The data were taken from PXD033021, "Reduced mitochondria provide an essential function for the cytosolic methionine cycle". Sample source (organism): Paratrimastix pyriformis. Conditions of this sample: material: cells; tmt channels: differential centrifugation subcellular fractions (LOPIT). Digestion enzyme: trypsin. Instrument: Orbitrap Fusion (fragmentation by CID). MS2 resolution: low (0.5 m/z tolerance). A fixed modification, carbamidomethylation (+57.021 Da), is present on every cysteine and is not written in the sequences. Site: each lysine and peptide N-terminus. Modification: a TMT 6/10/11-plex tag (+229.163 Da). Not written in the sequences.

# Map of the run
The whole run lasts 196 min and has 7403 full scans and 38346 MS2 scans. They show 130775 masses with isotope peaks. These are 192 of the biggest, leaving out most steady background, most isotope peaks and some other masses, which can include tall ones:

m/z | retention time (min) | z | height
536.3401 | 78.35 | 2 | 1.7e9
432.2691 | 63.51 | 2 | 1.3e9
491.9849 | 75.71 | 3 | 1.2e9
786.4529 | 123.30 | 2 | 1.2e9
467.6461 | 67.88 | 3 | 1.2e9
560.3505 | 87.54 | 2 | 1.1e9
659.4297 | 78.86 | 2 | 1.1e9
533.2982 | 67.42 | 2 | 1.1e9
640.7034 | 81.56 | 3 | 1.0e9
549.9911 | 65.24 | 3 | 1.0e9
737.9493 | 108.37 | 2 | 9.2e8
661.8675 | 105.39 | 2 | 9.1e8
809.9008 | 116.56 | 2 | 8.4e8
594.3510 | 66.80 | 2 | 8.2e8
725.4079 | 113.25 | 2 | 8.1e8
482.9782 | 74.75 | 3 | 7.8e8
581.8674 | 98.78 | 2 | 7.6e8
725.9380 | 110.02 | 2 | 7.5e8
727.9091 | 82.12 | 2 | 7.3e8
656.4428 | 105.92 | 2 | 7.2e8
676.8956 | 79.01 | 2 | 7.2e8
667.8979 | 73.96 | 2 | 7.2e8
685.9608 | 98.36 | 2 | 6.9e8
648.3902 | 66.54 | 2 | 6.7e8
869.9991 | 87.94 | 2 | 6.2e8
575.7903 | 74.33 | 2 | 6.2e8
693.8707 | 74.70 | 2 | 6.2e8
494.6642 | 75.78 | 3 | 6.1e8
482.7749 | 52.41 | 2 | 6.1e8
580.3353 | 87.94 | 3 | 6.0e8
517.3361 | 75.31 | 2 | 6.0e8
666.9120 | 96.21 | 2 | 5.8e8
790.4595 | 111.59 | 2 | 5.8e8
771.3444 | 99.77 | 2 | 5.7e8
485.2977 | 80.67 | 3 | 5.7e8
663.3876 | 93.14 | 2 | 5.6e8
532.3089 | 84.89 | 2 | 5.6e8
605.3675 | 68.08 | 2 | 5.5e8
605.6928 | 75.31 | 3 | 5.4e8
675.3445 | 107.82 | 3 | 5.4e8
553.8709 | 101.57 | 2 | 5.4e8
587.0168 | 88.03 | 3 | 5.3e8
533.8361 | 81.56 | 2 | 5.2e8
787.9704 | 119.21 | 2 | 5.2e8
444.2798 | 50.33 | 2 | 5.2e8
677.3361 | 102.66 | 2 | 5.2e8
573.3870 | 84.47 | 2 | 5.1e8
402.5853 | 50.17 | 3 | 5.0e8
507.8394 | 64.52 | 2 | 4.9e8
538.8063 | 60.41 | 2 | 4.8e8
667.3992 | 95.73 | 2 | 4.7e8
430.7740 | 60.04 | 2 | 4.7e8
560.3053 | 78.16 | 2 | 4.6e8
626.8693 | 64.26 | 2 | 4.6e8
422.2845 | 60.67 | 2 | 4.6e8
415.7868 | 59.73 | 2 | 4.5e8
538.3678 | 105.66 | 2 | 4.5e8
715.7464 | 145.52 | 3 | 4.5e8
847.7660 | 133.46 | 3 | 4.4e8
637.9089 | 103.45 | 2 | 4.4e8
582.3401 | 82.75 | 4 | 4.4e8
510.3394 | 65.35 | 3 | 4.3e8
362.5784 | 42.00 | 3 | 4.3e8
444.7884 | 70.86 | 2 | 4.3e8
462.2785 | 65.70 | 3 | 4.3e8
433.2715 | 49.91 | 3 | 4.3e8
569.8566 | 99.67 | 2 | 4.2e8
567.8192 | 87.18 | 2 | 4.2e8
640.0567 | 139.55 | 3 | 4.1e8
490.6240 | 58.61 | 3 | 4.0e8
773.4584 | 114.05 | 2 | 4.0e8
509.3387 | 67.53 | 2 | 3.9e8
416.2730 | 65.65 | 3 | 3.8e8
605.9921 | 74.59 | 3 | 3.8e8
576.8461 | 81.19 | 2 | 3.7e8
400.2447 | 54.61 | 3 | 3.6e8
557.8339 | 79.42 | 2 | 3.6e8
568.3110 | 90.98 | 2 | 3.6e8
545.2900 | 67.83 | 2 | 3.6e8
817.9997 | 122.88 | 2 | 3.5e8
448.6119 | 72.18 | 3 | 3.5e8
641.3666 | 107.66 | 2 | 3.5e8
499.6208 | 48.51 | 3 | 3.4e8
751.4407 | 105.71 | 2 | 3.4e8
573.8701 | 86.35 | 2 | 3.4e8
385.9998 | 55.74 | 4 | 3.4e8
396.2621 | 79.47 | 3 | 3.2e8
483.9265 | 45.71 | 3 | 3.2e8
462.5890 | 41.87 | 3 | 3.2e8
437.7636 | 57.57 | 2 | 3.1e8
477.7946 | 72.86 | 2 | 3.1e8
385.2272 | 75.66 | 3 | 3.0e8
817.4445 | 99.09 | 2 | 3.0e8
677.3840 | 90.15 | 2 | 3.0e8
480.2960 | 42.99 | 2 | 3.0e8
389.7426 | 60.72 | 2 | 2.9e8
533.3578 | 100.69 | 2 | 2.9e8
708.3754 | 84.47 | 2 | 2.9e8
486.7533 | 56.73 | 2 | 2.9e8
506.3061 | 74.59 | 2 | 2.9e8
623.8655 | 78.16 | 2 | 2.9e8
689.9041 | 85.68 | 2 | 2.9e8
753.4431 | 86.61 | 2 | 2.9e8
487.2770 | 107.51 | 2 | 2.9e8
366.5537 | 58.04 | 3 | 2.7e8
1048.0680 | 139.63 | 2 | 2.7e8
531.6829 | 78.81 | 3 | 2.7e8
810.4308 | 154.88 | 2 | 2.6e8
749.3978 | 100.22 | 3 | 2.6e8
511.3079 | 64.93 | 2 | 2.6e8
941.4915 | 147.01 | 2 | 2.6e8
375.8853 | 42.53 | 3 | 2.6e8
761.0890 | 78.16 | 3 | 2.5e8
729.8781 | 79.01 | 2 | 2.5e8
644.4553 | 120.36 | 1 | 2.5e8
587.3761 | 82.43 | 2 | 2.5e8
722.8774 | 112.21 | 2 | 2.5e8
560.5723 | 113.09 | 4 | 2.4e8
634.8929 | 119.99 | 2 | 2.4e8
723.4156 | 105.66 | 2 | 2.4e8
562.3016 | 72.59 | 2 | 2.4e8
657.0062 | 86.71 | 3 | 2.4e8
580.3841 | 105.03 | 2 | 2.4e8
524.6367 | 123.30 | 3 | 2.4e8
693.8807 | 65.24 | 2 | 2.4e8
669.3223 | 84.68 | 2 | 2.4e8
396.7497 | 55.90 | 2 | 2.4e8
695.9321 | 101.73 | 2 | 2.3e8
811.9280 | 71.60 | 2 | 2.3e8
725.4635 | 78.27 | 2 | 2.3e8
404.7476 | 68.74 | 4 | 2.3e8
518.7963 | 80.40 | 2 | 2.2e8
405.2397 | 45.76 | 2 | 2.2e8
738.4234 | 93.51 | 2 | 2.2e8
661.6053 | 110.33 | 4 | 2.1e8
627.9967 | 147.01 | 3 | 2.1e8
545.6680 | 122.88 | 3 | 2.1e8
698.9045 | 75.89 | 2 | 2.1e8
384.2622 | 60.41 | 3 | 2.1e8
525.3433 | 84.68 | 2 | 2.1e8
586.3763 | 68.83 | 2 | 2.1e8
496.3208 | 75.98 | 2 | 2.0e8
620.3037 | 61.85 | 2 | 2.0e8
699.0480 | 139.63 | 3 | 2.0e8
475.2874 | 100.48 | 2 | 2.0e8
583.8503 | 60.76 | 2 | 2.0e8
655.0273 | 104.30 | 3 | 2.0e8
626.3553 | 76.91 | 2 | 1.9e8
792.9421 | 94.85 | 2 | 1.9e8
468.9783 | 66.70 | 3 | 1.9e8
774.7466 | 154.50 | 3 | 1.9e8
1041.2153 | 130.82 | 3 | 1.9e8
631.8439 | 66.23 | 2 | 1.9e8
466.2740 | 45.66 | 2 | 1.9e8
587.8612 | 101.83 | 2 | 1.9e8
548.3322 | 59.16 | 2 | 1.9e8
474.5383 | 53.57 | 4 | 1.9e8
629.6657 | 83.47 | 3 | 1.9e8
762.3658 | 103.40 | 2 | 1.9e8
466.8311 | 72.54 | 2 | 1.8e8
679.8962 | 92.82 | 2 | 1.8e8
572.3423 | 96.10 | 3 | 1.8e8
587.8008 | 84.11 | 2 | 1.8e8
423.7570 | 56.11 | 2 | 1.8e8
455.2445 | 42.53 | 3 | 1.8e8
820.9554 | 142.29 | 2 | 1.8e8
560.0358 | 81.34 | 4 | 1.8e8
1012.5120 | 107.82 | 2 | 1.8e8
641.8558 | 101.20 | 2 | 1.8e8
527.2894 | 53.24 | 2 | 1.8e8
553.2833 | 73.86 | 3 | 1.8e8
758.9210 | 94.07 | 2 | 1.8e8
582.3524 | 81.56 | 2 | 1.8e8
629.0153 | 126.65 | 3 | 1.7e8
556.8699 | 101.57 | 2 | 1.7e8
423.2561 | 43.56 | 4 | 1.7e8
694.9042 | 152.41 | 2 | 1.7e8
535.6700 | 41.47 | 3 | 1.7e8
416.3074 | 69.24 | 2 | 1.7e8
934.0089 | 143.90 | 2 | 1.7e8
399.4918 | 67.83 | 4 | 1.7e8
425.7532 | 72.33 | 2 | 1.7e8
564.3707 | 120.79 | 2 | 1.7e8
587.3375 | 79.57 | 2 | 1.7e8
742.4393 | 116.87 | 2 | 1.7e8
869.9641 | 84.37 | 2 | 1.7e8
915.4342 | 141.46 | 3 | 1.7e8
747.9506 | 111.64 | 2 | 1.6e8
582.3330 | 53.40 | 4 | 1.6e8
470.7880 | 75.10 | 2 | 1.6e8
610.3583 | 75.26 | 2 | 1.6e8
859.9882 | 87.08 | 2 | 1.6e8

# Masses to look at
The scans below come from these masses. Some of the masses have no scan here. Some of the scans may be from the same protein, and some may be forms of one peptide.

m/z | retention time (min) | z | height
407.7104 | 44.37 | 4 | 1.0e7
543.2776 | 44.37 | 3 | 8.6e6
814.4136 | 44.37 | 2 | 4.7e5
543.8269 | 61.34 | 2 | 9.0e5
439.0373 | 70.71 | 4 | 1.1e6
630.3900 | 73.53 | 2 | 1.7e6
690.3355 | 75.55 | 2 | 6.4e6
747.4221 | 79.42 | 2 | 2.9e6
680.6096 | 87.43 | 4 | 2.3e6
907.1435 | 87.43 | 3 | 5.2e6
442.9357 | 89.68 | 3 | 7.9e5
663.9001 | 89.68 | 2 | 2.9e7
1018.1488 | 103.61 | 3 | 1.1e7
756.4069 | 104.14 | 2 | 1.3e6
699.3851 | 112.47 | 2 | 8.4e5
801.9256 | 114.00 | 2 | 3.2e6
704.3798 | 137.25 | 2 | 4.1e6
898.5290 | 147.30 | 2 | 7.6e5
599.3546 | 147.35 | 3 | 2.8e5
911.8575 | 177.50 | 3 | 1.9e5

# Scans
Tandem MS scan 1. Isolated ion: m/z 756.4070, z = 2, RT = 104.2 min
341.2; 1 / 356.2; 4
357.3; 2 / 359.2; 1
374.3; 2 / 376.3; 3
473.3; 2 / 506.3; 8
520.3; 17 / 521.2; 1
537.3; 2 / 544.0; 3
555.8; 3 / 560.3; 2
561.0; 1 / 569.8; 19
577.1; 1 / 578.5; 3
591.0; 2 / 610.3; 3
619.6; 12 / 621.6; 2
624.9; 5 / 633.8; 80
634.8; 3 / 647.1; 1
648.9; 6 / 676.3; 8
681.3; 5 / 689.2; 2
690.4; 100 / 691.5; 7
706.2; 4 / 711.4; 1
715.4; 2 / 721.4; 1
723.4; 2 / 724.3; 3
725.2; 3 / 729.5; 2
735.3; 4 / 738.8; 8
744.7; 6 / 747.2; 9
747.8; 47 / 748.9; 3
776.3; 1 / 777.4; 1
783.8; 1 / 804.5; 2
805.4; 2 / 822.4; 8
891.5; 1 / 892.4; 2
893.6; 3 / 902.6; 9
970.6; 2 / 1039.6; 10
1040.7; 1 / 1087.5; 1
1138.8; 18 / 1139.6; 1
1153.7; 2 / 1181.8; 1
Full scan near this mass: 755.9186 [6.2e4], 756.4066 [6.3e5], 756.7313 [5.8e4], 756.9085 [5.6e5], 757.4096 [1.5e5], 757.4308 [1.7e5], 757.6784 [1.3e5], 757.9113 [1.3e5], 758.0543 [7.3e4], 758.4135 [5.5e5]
Leading candidate: EFLAPDHVQLN
Match confidence: very strong
Not ruled out: none in contention
Source protein: RNA helicase (PAPYR_3459, A0ABQ8UQV3)
Peak assignments:
690.4 b4
633.8 b9++
747.8 parent-H2O++
569.8 b8++
1138.8 b8
520.3 b7++
619.6 b3
1039.6 b7
902.6 b6
822.4 y7
506.3 b2
691.5 b4 13C
356.2 y3-H2O
893.6 y8
610.3 y5
374.3 y3
473.3 y4
1040.7 b7 13C

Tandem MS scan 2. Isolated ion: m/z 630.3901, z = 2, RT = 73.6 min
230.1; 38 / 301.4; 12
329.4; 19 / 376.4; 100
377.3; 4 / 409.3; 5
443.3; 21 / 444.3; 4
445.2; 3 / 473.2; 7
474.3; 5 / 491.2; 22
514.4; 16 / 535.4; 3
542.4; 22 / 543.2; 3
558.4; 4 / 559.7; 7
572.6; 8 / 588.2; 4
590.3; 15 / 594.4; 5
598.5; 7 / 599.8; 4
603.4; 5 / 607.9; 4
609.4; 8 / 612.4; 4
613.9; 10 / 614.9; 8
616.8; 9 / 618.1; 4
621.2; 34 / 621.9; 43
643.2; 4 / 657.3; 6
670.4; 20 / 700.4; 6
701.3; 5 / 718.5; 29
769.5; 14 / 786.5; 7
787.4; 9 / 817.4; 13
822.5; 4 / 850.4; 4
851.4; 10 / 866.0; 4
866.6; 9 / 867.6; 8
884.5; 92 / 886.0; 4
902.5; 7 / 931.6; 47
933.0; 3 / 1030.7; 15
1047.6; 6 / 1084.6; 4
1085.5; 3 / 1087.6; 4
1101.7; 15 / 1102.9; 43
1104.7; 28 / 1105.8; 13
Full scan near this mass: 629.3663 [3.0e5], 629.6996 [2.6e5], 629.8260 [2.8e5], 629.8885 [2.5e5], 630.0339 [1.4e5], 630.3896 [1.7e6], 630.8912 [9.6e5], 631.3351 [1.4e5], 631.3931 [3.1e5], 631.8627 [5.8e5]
Leading candidate: VNVQVDK
Match confidence: very strong
Not ruled out: none in contention
Source protein: Radial spoke protein 3 (PAPYR_2866, A0ABQ8UPA8)
Peak assignments:
376.4 y1
884.5 b6
931.6 y6
621.2 parent-H2O++
718.5 y4
542.4 b3
443.3 b2
670.4 b4
329.4 b1
514.4 a3
590.3 y3
769.5 b5
817.4 y5
301.4 a1
866.6 b6-H2O
473.2 y2-H2O
700.4 y4-H2O
409.3 y5++
444.3 b2 13C
377.3 y1 13C
543.2 b3 13C

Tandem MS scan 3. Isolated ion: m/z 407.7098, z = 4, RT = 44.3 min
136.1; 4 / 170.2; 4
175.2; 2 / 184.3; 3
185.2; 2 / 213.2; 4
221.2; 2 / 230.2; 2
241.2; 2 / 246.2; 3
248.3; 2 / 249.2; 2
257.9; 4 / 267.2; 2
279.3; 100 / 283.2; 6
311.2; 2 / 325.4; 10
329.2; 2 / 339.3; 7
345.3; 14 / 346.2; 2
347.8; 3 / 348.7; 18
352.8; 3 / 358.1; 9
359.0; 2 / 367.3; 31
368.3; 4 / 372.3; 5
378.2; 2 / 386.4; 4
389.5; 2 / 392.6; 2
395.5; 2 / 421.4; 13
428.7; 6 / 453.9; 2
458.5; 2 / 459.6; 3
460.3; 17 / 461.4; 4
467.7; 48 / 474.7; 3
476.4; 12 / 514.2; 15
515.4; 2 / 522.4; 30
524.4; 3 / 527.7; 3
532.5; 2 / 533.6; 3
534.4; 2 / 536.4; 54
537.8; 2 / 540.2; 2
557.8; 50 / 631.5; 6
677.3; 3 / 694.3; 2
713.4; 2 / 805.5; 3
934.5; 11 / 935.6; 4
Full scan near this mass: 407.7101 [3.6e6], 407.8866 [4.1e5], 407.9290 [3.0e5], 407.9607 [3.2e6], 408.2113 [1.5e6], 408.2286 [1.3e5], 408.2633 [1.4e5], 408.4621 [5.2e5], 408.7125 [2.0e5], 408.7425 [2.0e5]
Leading candidate: HFYQEHPDVAR
Match confidence: very strong
Not ruled out: none in contention
Source protein: RNA helicase (PAPYR_3459, A0ABQ8UQV3)
Peak assignments:
279.3 y5++
536.4 b6++
557.8 y9++
467.7 b5++
367.3 b1
460.3 y4
345.3 y3
421.4 y10+++
476.4 y8++
934.5 b5
358.1 b6+++
631.5 y10++
368.3 b1 13C
935.6 b5 13C
461.4 y4 13C
136.1 Y immonium
347.8 y6++
677.3 b3
805.5 b4
184.3 b1++
246.2 y2
175.2 y1

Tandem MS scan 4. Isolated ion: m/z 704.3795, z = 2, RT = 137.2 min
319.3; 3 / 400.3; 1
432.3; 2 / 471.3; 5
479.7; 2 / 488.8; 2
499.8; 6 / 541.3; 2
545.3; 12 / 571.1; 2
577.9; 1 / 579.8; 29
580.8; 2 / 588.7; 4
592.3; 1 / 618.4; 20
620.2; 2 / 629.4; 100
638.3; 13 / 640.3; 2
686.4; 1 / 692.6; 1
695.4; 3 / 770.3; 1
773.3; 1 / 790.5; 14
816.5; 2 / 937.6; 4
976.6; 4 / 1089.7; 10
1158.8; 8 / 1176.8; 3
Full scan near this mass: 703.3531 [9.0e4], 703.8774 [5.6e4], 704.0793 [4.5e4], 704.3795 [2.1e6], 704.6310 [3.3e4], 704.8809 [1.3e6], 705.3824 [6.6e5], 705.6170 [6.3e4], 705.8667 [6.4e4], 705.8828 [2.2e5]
Leading candidate: GIAFPTCISVN
Match confidence: very strong
Not ruled out: none in contention
Source protein: ERBB-3 BINDING PROTEIN 1 (PAPYR_8289, A0ABQ8UAZ9)
Peak assignments:
618.4 b4
790.5 y7
1089.7 b8
1158.8 b9-H2O
471.3 b3
976.6 b7
937.6 y8
1176.8 b9
319.3 y3
695.4 parent-H2O++
816.5 b6
400.3 b2

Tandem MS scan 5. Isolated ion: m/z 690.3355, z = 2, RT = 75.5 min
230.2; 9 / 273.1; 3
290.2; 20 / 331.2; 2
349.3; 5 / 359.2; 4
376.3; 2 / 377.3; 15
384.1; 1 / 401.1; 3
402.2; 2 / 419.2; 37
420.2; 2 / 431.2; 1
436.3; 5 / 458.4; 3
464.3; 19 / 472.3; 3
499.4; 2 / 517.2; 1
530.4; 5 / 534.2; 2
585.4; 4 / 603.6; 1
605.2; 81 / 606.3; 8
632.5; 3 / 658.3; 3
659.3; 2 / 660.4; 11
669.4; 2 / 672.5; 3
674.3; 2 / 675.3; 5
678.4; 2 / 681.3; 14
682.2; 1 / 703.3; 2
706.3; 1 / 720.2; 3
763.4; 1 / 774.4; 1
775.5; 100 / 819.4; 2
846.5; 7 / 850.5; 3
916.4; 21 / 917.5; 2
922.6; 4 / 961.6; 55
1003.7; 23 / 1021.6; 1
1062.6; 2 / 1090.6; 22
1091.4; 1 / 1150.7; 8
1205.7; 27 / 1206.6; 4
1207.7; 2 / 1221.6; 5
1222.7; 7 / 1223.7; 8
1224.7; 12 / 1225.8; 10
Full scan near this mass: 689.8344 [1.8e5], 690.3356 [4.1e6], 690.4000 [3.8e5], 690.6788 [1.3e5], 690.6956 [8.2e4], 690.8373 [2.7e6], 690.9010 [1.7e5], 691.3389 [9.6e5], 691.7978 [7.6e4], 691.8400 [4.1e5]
Leading candidate: FSPVDADEDR
Match confidence: very strong
Not ruled out: none in contention
Source protein: ERBB-3 BINDING PROTEIN 1 (PAPYR_8289, A0ABQ8UAZ9)
Peak assignments:
775.5 b5
605.2 y5
961.6 b7
419.2 y3
1205.7 b9
1003.7 y9
1090.6 b8
916.4 y8
290.2 y2
464.3 b2
377.3 b1
681.3 parent-H2O++
660.4 b4
606.3 y5 13C
846.5 b6
436.3 a2
349.3 a1
1206.6 b9 13C
632.5 a4
273.1 y2-NH3
420.2 y3 13C
703.3 y6-NH3
917.5 y8 13C

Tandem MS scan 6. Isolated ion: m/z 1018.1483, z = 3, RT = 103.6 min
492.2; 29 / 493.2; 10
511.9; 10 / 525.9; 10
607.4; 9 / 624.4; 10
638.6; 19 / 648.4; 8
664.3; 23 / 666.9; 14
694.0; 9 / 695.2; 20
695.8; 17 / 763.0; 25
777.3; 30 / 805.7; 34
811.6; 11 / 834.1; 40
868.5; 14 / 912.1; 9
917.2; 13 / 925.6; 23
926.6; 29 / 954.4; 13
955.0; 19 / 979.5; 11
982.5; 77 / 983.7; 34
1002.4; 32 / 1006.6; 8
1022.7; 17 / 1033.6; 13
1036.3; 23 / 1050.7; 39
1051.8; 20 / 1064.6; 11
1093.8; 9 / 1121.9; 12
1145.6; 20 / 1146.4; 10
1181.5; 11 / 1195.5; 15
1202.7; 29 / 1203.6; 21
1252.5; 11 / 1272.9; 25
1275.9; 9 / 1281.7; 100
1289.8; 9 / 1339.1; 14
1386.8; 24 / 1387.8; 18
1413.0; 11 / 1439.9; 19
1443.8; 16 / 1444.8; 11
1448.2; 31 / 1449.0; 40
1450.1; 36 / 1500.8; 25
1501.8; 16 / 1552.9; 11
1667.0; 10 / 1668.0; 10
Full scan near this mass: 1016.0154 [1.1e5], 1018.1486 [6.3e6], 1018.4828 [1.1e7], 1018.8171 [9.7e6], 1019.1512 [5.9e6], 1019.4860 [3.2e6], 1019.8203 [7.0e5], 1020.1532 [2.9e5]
Leading candidate: FDRPYAAPQGGYGGPSGYGGGFGGGFGGGR
Match confidence: very strong
Not ruled out: none in contention
Source protein: RNA helicase (PAPYR_3459, A0ABQ8UQV3)
Peak assignments:
982.5 y12
834.1 b14++
1050.7 b7
805.7 b13++
983.7 y12 13C
1002.4 y23++
1202.7 y14
1500.8 y18
1386.8 y16
925.6 y11
664.3 y8
1036.3 b18++
1203.6 y14 13C
1051.8 b7 13C
1145.6 y13
1439.9 b29++
638.6 b9++
1387.8 y16 13C
1022.7 a7
1501.8 y18 13C
1443.8 y17
1195.5 b22++
666.9 b10++
868.5 y10
1033.6 b7-NH3
917.2 b16-H2O++
1121.9 b21++
979.5 b6
1444.8 y17 13C
811.6 y9
1552.9 b12
1064.6 b19++
1252.5 b24++
525.9 b7++
1146.4 y13 13C
1668.0 b14 13C
1667.0 b14
1289.8 y15
694.0 y16++
1275.9 b9
607.4 y7
648.4 b3

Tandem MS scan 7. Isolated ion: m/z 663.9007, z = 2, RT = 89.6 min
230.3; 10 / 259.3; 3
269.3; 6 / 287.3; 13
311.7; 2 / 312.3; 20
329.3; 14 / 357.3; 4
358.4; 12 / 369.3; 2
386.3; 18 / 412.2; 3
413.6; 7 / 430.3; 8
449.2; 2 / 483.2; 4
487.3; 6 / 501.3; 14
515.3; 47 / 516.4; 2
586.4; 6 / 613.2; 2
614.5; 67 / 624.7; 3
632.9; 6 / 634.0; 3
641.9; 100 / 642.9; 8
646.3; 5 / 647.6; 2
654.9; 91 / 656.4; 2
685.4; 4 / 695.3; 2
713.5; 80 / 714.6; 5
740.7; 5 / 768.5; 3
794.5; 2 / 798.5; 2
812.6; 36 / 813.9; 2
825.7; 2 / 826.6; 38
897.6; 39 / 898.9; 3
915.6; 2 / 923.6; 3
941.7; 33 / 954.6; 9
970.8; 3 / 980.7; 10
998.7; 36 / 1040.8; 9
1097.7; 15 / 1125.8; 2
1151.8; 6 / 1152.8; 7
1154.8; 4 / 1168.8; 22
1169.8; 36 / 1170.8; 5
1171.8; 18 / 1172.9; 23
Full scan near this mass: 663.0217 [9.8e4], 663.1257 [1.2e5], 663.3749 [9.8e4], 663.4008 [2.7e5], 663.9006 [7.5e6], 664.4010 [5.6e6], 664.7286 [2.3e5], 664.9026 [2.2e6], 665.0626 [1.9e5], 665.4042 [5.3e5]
Leading candidate: GVEVVIATPGR
Match confidence: very strong
Not ruled out: none in contention
Source protein: RNA helicase (PAPYR_3459, A0ABQ8UQV3)
Peak assignments:
654.9 parent-H2O++
713.5 y7
614.5 y6 or b4
515.3 b3
897.6 b7
826.6 b6
998.7 b8
812.6 y8
941.7 y9
312.3 y3-NH3
386.3 b2
501.3 y5
329.3 y3
287.3 b1
358.4 a2
980.7 b8-H2O
1040.8 y10
430.3 y4
1152.8 b10
487.3 a3
586.4 a4
714.6 y7 13C
357.3 y7++
483.2 y5-H2O
923.6 y9-H2O
259.3 a1
412.2 y4-H2O
516.4 b3 13C
794.5 y8-H2O

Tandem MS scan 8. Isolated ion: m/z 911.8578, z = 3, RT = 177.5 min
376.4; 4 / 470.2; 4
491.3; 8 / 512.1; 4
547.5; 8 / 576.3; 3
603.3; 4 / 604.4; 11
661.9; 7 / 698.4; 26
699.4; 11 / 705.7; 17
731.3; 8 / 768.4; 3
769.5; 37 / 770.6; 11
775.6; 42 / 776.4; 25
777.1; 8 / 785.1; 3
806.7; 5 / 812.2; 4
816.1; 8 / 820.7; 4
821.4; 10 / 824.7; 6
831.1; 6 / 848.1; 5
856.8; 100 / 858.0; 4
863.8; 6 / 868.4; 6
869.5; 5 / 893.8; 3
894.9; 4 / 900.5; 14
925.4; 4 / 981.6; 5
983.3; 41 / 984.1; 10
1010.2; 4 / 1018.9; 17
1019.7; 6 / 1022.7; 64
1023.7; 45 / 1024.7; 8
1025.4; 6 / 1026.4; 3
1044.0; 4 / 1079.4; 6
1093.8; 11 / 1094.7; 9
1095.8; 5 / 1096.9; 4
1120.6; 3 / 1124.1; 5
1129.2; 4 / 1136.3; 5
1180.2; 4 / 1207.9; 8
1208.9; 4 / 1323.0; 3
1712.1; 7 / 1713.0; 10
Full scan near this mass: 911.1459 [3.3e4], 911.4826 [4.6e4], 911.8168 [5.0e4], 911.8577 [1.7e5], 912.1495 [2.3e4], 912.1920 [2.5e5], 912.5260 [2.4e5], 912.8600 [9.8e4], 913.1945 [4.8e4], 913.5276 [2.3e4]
Leading candidate: GAQVLGLLLLDSCAAPGVAPLDVVR
Match confidence: strong
Not ruled out: none in contention
Source protein: Uncharacterized protein (PAPYR_698, A0ABQ8UU90)
Peak assignments:
856.8 b15++
1022.7 y10
1023.7 y10 13C
983.3 b18++
769.5 y7
698.4 y6 or b5
1018.9 y20++ or b19++
705.7 b12++
1093.8 y11
604.4 b10++
770.6 y7 13C
821.4 b14++
547.5 y11++
1207.9 b10
1712.1 b15
820.7 y16++
1208.9 b10 13C
512.1 y10++
1323.0 b11

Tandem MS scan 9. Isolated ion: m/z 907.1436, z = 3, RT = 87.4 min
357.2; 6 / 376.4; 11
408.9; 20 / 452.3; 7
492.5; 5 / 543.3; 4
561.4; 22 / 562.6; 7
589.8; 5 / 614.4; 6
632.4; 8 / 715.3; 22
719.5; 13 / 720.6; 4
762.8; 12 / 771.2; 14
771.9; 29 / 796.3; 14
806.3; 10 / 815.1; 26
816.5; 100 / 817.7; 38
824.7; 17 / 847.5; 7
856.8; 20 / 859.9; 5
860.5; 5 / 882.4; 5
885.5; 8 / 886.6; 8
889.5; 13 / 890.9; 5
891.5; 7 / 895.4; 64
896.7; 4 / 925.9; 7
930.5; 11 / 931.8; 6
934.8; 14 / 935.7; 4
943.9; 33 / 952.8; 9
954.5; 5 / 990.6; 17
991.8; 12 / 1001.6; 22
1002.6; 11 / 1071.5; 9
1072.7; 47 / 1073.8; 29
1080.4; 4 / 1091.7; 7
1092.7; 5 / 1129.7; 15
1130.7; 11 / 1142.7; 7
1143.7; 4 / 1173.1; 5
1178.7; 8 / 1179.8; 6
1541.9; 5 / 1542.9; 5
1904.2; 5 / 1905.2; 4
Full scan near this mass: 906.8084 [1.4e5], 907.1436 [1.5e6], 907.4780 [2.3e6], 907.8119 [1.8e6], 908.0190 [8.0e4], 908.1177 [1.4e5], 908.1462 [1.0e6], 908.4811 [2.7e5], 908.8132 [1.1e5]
Leading candidate: ALEATGGTAAGPSDLSTSSPSAGQK
Match confidence: very strong
Not ruled out: none in contention
Source protein: Ankyrin repeat domain-containing protein 27 (PAPYR_7317, A0ABQ8UD99)
Peak assignments:
816.5 y6
895.4 y17++
1072.7 b10
817.7 y6 13C
943.9 b19-H2O++
1073.8 b10 13C
771.9 b15++
815.1 b16++
715.3 b5 or b14++
1001.6 b9
561.4 y3
856.8 b17-H2O++
408.9 y6++
990.6 y8
824.7 y15++
1129.7 b11
796.3 y14++
719.5 y5
991.8 y8 13C
930.5 b8
1002.6 b9 13C
1130.7 b11 13C
376.4 y1
1071.5 b22-H2O++ or b22-NH3++
952.8 b19++
1178.7 y10
885.5 y7-H2O
632.4 y4
1091.7 y9
452.3 y7++
1179.8 y10 13C
1542.9 b15 13C
1541.9 b15
859.9 y16++
589.8 y10++
1092.7 y9 13C
1904.2 b19
1905.2 b19 13C
720.6 y5 13C

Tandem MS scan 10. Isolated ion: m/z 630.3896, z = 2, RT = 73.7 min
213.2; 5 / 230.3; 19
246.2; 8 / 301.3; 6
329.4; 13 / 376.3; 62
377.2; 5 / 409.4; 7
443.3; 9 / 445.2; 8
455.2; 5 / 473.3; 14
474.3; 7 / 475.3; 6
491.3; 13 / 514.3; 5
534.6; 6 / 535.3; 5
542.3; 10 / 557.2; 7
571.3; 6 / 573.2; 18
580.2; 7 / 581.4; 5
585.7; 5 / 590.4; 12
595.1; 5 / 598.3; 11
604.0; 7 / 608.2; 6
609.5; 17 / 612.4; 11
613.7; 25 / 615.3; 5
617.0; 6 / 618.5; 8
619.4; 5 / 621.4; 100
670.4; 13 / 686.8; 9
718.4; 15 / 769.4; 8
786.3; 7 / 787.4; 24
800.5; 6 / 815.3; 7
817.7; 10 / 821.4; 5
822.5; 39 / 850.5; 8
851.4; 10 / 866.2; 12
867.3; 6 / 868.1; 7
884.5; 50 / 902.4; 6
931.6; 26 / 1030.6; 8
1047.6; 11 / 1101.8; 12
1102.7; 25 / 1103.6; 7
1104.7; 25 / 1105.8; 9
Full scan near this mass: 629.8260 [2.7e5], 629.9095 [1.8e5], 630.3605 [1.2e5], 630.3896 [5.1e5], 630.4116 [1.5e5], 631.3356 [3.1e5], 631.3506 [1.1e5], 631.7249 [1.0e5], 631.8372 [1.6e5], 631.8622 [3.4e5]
Same precursor as scan 2 and at about the same time. Recurring here: that scan's b4, b5, b6, y1, y3, y4, y5++ and y6.
Leading candidate: VNVQVDK
Match confidence: very strong
Not ruled out: none in contention
Source protein: Radial spoke protein 3 (PAPYR_2866, A0ABQ8UPA8)
Peak assignments:
621.4 parent-H2O++
376.3 y1
884.5 b6
931.6 y6
718.4 y4
473.3 y2-H2O
329.4 b1
491.3 y2
670.4 b4
590.4 y3
542.3 b3
443.3 b2
769.4 b5
409.4 y5++
301.3 a1
800.5 y5-NH3
377.2 y1 13C
514.3 a3

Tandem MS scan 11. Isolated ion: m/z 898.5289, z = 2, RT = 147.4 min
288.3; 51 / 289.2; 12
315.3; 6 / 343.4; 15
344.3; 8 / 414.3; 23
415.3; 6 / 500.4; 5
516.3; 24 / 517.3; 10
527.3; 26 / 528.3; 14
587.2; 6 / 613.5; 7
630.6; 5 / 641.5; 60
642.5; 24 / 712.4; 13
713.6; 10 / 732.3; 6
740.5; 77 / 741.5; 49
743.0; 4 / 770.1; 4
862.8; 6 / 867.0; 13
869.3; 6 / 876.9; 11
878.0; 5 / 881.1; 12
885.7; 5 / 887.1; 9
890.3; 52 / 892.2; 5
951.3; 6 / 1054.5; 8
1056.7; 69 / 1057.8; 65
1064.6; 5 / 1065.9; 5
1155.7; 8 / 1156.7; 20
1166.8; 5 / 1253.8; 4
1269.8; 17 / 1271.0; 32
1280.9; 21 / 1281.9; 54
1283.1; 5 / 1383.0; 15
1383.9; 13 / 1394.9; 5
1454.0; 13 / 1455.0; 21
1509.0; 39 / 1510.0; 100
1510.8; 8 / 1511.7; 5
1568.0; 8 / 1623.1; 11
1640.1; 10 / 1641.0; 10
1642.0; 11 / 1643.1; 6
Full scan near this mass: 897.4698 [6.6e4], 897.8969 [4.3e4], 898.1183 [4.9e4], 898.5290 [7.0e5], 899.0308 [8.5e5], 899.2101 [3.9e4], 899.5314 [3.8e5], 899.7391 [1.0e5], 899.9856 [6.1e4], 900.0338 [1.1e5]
Leading candidate: LALNVPNLTDIDLR
Match confidence: very strong
Not ruled out: none in contention
Source protein: Uncharacterized protein (PAPYR_698, A0ABQ8UU90)
Peak assignments:
740.5 b5
1056.7 y9
641.5 b4
288.3 y2
1509.0 b12
527.3 b3
642.5 b4 13C
516.3 y4
414.3 b2
1280.9 b10
1269.8 y11
343.4 b1
1383.0 y12
1383.9 y12 13C
1454.0 y13
712.4 a5
517.3 y4 13C
1155.7 y10
315.3 a1
732.3 y6
415.3 b2 13C
1064.6 b8

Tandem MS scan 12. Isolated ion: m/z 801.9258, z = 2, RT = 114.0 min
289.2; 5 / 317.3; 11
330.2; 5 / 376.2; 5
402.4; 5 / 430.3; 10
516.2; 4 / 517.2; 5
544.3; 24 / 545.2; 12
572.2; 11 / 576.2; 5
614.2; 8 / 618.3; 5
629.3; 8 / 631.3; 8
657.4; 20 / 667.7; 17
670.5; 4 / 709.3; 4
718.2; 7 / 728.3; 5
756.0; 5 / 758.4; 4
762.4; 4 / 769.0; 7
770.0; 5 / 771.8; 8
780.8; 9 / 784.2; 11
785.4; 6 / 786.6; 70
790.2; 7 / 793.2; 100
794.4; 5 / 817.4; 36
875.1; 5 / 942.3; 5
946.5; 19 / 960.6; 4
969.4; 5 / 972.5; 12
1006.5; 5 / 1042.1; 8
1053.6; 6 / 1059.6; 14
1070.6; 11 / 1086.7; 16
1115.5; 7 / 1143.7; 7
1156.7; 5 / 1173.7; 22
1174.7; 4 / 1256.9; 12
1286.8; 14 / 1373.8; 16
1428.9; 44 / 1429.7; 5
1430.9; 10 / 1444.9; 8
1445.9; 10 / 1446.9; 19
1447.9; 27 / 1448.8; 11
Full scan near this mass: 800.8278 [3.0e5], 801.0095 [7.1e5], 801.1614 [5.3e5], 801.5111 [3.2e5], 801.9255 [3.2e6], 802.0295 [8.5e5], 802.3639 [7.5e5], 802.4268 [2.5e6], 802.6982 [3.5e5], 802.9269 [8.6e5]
Leading candidate: SLNLEWNGLGDR
Match confidence: very strong
Not ruled out: none in contention
Source protein: Uncharacterized protein (PAPYR_698, A0ABQ8UU90)
Peak assignments:
793.2 parent-H2O++
786.6 b5
1428.9 b11
817.4 y7
544.3 b3
1173.7 y10
657.4 b4
946.5 y8
1086.7 b7
1059.6 y9
1286.8 y11
972.5 b6
1256.9 b9
545.2 b3 13C
317.3 b1
430.3 b2
614.2 y6-NH3
631.3 y6
1143.7 b8
517.2 y5
1156.7 y10-NH3
402.4 a2
1429.7 b11 13C
289.2 a1
330.2 y3-NH3
1174.7 y10 13C
758.4 a5

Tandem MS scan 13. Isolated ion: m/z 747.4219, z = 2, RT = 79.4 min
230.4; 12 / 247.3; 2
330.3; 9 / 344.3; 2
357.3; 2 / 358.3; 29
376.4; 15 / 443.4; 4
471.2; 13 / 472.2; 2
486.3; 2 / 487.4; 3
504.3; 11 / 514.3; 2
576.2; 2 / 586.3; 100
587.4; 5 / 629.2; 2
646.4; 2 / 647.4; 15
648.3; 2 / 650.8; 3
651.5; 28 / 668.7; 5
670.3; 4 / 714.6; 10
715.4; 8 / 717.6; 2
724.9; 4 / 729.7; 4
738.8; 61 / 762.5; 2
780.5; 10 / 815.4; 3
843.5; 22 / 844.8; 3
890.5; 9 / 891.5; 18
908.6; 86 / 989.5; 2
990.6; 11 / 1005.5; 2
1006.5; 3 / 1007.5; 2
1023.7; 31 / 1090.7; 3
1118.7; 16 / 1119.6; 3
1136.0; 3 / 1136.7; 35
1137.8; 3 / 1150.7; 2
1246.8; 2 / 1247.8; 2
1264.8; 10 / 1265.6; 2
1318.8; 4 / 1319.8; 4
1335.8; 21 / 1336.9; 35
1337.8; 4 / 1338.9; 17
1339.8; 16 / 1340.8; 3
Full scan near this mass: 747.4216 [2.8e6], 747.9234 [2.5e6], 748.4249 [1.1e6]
Leading candidate: QIDQEFQK
Match confidence: very strong
Not ruled out: none in contention
Source protein: RNA helicase (PAPYR_3459, A0ABQ8UQV3)
Peak assignments:
586.3 b3
908.6 y5
738.8 parent-H2O++
1136.7 y7
1023.7 y6
358.3 b1
651.5 y3
843.5 b5
891.5 y5-NH3
1118.7 b7
376.4 y1
471.2 b2
504.3 y2
990.6 b6
714.6 b4
780.5 y4
890.5 y5-H2O
330.3 a1
587.4 b3 13C
443.4 a2
815.4 a5
487.4 y2-NH3
1090.7 a7
1137.8 y7 13C
472.2 b2 13C
762.5 y4-H2O

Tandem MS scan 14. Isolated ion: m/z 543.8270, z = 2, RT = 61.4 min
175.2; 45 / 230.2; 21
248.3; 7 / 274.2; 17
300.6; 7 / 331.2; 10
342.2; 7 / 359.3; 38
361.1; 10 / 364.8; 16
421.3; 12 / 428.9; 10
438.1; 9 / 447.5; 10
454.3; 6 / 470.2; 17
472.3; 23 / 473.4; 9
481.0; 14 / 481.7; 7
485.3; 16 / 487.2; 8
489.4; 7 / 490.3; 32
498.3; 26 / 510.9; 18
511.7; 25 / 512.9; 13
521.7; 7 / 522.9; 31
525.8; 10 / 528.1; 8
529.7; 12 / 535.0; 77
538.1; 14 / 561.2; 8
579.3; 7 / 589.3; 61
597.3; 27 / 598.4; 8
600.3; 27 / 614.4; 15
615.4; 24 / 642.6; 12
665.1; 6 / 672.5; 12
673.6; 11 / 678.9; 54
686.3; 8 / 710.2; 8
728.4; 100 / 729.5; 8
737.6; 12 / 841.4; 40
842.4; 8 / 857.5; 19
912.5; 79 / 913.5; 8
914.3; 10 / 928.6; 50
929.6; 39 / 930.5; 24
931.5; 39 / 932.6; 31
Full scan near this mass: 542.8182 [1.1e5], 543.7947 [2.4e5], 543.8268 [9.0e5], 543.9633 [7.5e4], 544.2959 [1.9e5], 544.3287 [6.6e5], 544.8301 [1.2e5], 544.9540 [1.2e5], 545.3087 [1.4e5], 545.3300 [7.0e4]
Leading candidate: EIQQLAR
Match confidence: very strong
Not ruled out: none in contention
Source protein: RNA helicase (PAPYR_3459, A0ABQ8UQV3)
Peak assignments:
728.4 y6
912.5 b6
535.0 parent-H2O++
175.2 y1
841.4 b5
359.3 y3 or b1
600.3 b3
615.4 y5
472.3 b2
364.8 y6++
331.2 a1
473.4 b2 13C
913.5 b6 13C
842.4 b5 13C
487.2 y4
729.5 y6 13C
342.2 y3-NH3
454.3 b2-H2O

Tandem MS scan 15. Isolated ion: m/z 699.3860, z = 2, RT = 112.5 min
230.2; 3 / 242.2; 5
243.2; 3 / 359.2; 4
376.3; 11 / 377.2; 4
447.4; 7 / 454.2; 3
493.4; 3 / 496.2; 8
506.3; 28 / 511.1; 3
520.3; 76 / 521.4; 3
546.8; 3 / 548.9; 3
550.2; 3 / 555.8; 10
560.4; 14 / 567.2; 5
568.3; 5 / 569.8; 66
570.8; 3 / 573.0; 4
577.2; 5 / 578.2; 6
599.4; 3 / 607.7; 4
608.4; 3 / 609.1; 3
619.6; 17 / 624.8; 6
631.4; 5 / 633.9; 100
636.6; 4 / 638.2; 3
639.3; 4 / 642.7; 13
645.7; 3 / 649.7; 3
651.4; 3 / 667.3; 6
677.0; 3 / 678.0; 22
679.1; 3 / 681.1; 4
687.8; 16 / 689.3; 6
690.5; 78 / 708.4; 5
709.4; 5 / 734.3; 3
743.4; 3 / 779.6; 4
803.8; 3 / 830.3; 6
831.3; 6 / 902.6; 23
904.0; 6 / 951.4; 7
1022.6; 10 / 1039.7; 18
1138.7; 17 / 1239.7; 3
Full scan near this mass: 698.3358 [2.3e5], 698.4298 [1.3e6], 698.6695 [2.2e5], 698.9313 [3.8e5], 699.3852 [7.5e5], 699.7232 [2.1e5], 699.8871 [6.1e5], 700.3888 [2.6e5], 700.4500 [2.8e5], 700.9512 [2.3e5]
Compared with scan 1, this peptide measures about 114.04 Da lighter. The peaks in common include scan 1's b2, b3, b6, b8, b8++ and b9++. Moved by the same mass: that scan's y5 to 496.2 (y4 here), y7 to 708.4 (y6 here), y8 to 779.6 (y7 here).
Leading candidate: EFLAPDHVQL
Match confidence: strong
Not ruled out: none in contention
Source protein: RNA helicase (PAPYR_3459, A0ABQ8UQV3)
Peak assignments:
633.9 b9++
520.3 y9++ or b7++
569.8 b8++
506.3 b2
902.6 b6
1039.7 y9 or b7
1138.7 b8
619.6 b3
1022.6 y9-NH3
496.2 y4
708.4 y6
242.2 y2-H2O
779.6 y7

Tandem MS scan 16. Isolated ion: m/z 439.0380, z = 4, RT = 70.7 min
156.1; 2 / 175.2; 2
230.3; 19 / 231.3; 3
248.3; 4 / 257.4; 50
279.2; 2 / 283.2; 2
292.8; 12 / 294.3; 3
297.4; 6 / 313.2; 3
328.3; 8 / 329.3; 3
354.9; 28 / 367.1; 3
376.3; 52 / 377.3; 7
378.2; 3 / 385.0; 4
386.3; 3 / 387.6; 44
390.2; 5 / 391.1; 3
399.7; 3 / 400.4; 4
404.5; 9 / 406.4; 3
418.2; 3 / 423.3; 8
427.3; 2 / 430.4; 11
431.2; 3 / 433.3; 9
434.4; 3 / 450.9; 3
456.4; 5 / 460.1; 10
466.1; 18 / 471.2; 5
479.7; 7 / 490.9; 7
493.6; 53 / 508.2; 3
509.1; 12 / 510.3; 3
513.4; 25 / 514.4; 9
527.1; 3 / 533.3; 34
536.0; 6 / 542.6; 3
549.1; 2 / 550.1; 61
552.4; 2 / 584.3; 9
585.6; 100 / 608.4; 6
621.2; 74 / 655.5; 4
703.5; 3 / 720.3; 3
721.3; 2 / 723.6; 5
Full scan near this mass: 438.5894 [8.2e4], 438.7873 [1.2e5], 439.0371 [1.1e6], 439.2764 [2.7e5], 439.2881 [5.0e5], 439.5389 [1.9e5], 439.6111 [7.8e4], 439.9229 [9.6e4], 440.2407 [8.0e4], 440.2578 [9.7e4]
Leading candidate: KADVILAAHK
Match confidence: very strong
Not ruled out: none in contention
Source protein: ERBB-3 BINDING PROTEIN 1 (PAPYR_8289, A0ABQ8UAZ9)
Peak assignments:
585.6 b7++
621.2 b8++
550.1 b6++
493.6 b5++
376.3 y1
387.6 b3++
513.4 y2
292.8 y3++
460.1 b9+++
514.4 y2 13C
584.3 y3 or y9++
328.3 y4++
377.3 y1 13C
655.5 y4

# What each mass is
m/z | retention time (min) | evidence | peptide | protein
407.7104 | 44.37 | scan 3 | HFYQEHPDVAR | RNA helicase (A0ABQ8UQV3)
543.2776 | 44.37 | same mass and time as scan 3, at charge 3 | HFYQEHPDVAR | RNA helicase (A0ABQ8UQV3)
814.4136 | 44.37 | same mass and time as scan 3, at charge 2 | HFYQEHPDVAR | RNA helicase (A0ABQ8UQV3)
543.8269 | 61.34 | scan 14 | EIQQLAR | RNA helicase (A0ABQ8UQV3)
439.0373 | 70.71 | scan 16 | KADVILAAHK | ERBB-3 BINDING PROTEIN 1 (A0ABQ8UAZ9)
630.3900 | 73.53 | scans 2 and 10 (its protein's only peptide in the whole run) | VNVQVDK | Radial spoke protein 3 (A0ABQ8UPA8) (rests on one peptide)
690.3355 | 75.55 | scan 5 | FSPVDADEDR | ERBB-3 BINDING PROTEIN 1 (A0ABQ8UAZ9)
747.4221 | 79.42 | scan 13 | QIDQEFQK | RNA helicase (A0ABQ8UQV3)
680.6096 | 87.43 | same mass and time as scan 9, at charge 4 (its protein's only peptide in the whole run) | ALEATGGTAAGPSDLSTSSPSAGQK | Ankyrin repeat domain-containing protein 27 (A0ABQ8UD99) (rests on one peptide)
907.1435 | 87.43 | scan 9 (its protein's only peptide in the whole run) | ALEATGGTAAGPSDLSTSSPSAGQK | Ankyrin repeat domain-containing protein 27 (A0ABQ8UD99) (rests on one peptide)
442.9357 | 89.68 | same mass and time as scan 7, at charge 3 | GVEVVIATPGR | RNA helicase (A0ABQ8UQV3)
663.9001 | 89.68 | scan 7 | GVEVVIATPGR | RNA helicase (A0ABQ8UQV3)
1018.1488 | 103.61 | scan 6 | FDRPYAAPQGGYGGPSGYGGGFGGGFGGGR | RNA helicase (A0ABQ8UQV3)
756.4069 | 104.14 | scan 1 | EFLAPDHVQLN | RNA helicase (A0ABQ8UQV3)
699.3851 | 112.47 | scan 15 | EFLAPDHVQL | RNA helicase (A0ABQ8UQV3)
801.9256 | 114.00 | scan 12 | SLNLEWNGLGDR | Uncharacterized protein (A0ABQ8UU90)
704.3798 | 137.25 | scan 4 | GIAFPTCISVN | ERBB-3 BINDING PROTEIN 1 (A0ABQ8UAZ9)
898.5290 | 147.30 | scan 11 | LALNVPNLTDIDLR | Uncharacterized protein (A0ABQ8UU90)
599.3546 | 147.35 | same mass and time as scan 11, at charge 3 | LALNVPNLTDIDLR | Uncharacterized protein (A0ABQ8UU90)
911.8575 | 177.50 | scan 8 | GAQVLGLLLLDSCAAPGVAPLDVVR | Uncharacterized protein (A0ABQ8UU90)

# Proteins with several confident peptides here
- Scans 1, 3, 6, 7, 13, 14 and 15: 7 peptides of RNA helicase (PAPYR_3459, A0ABQ8UQV3). These scans cover residues 70-99, 127-137, 253-260, 288-298 and 356-373 of its 647 residues.
- Scans 4, 5 and 16: 3 peptides of ERBB-3 BINDING PROTEIN 1 (PAPYR_8289, A0ABQ8UAZ9). These scans cover residues 157-167, 173-182 and 218-227 of its 466 residues.
- Scans 8, 11 and 12: 3 peptides of Uncharacterized protein (PAPYR_698, A0ABQ8UU90). These scans cover residues 132-143, 182-195 and 296-320 of its 694 residues.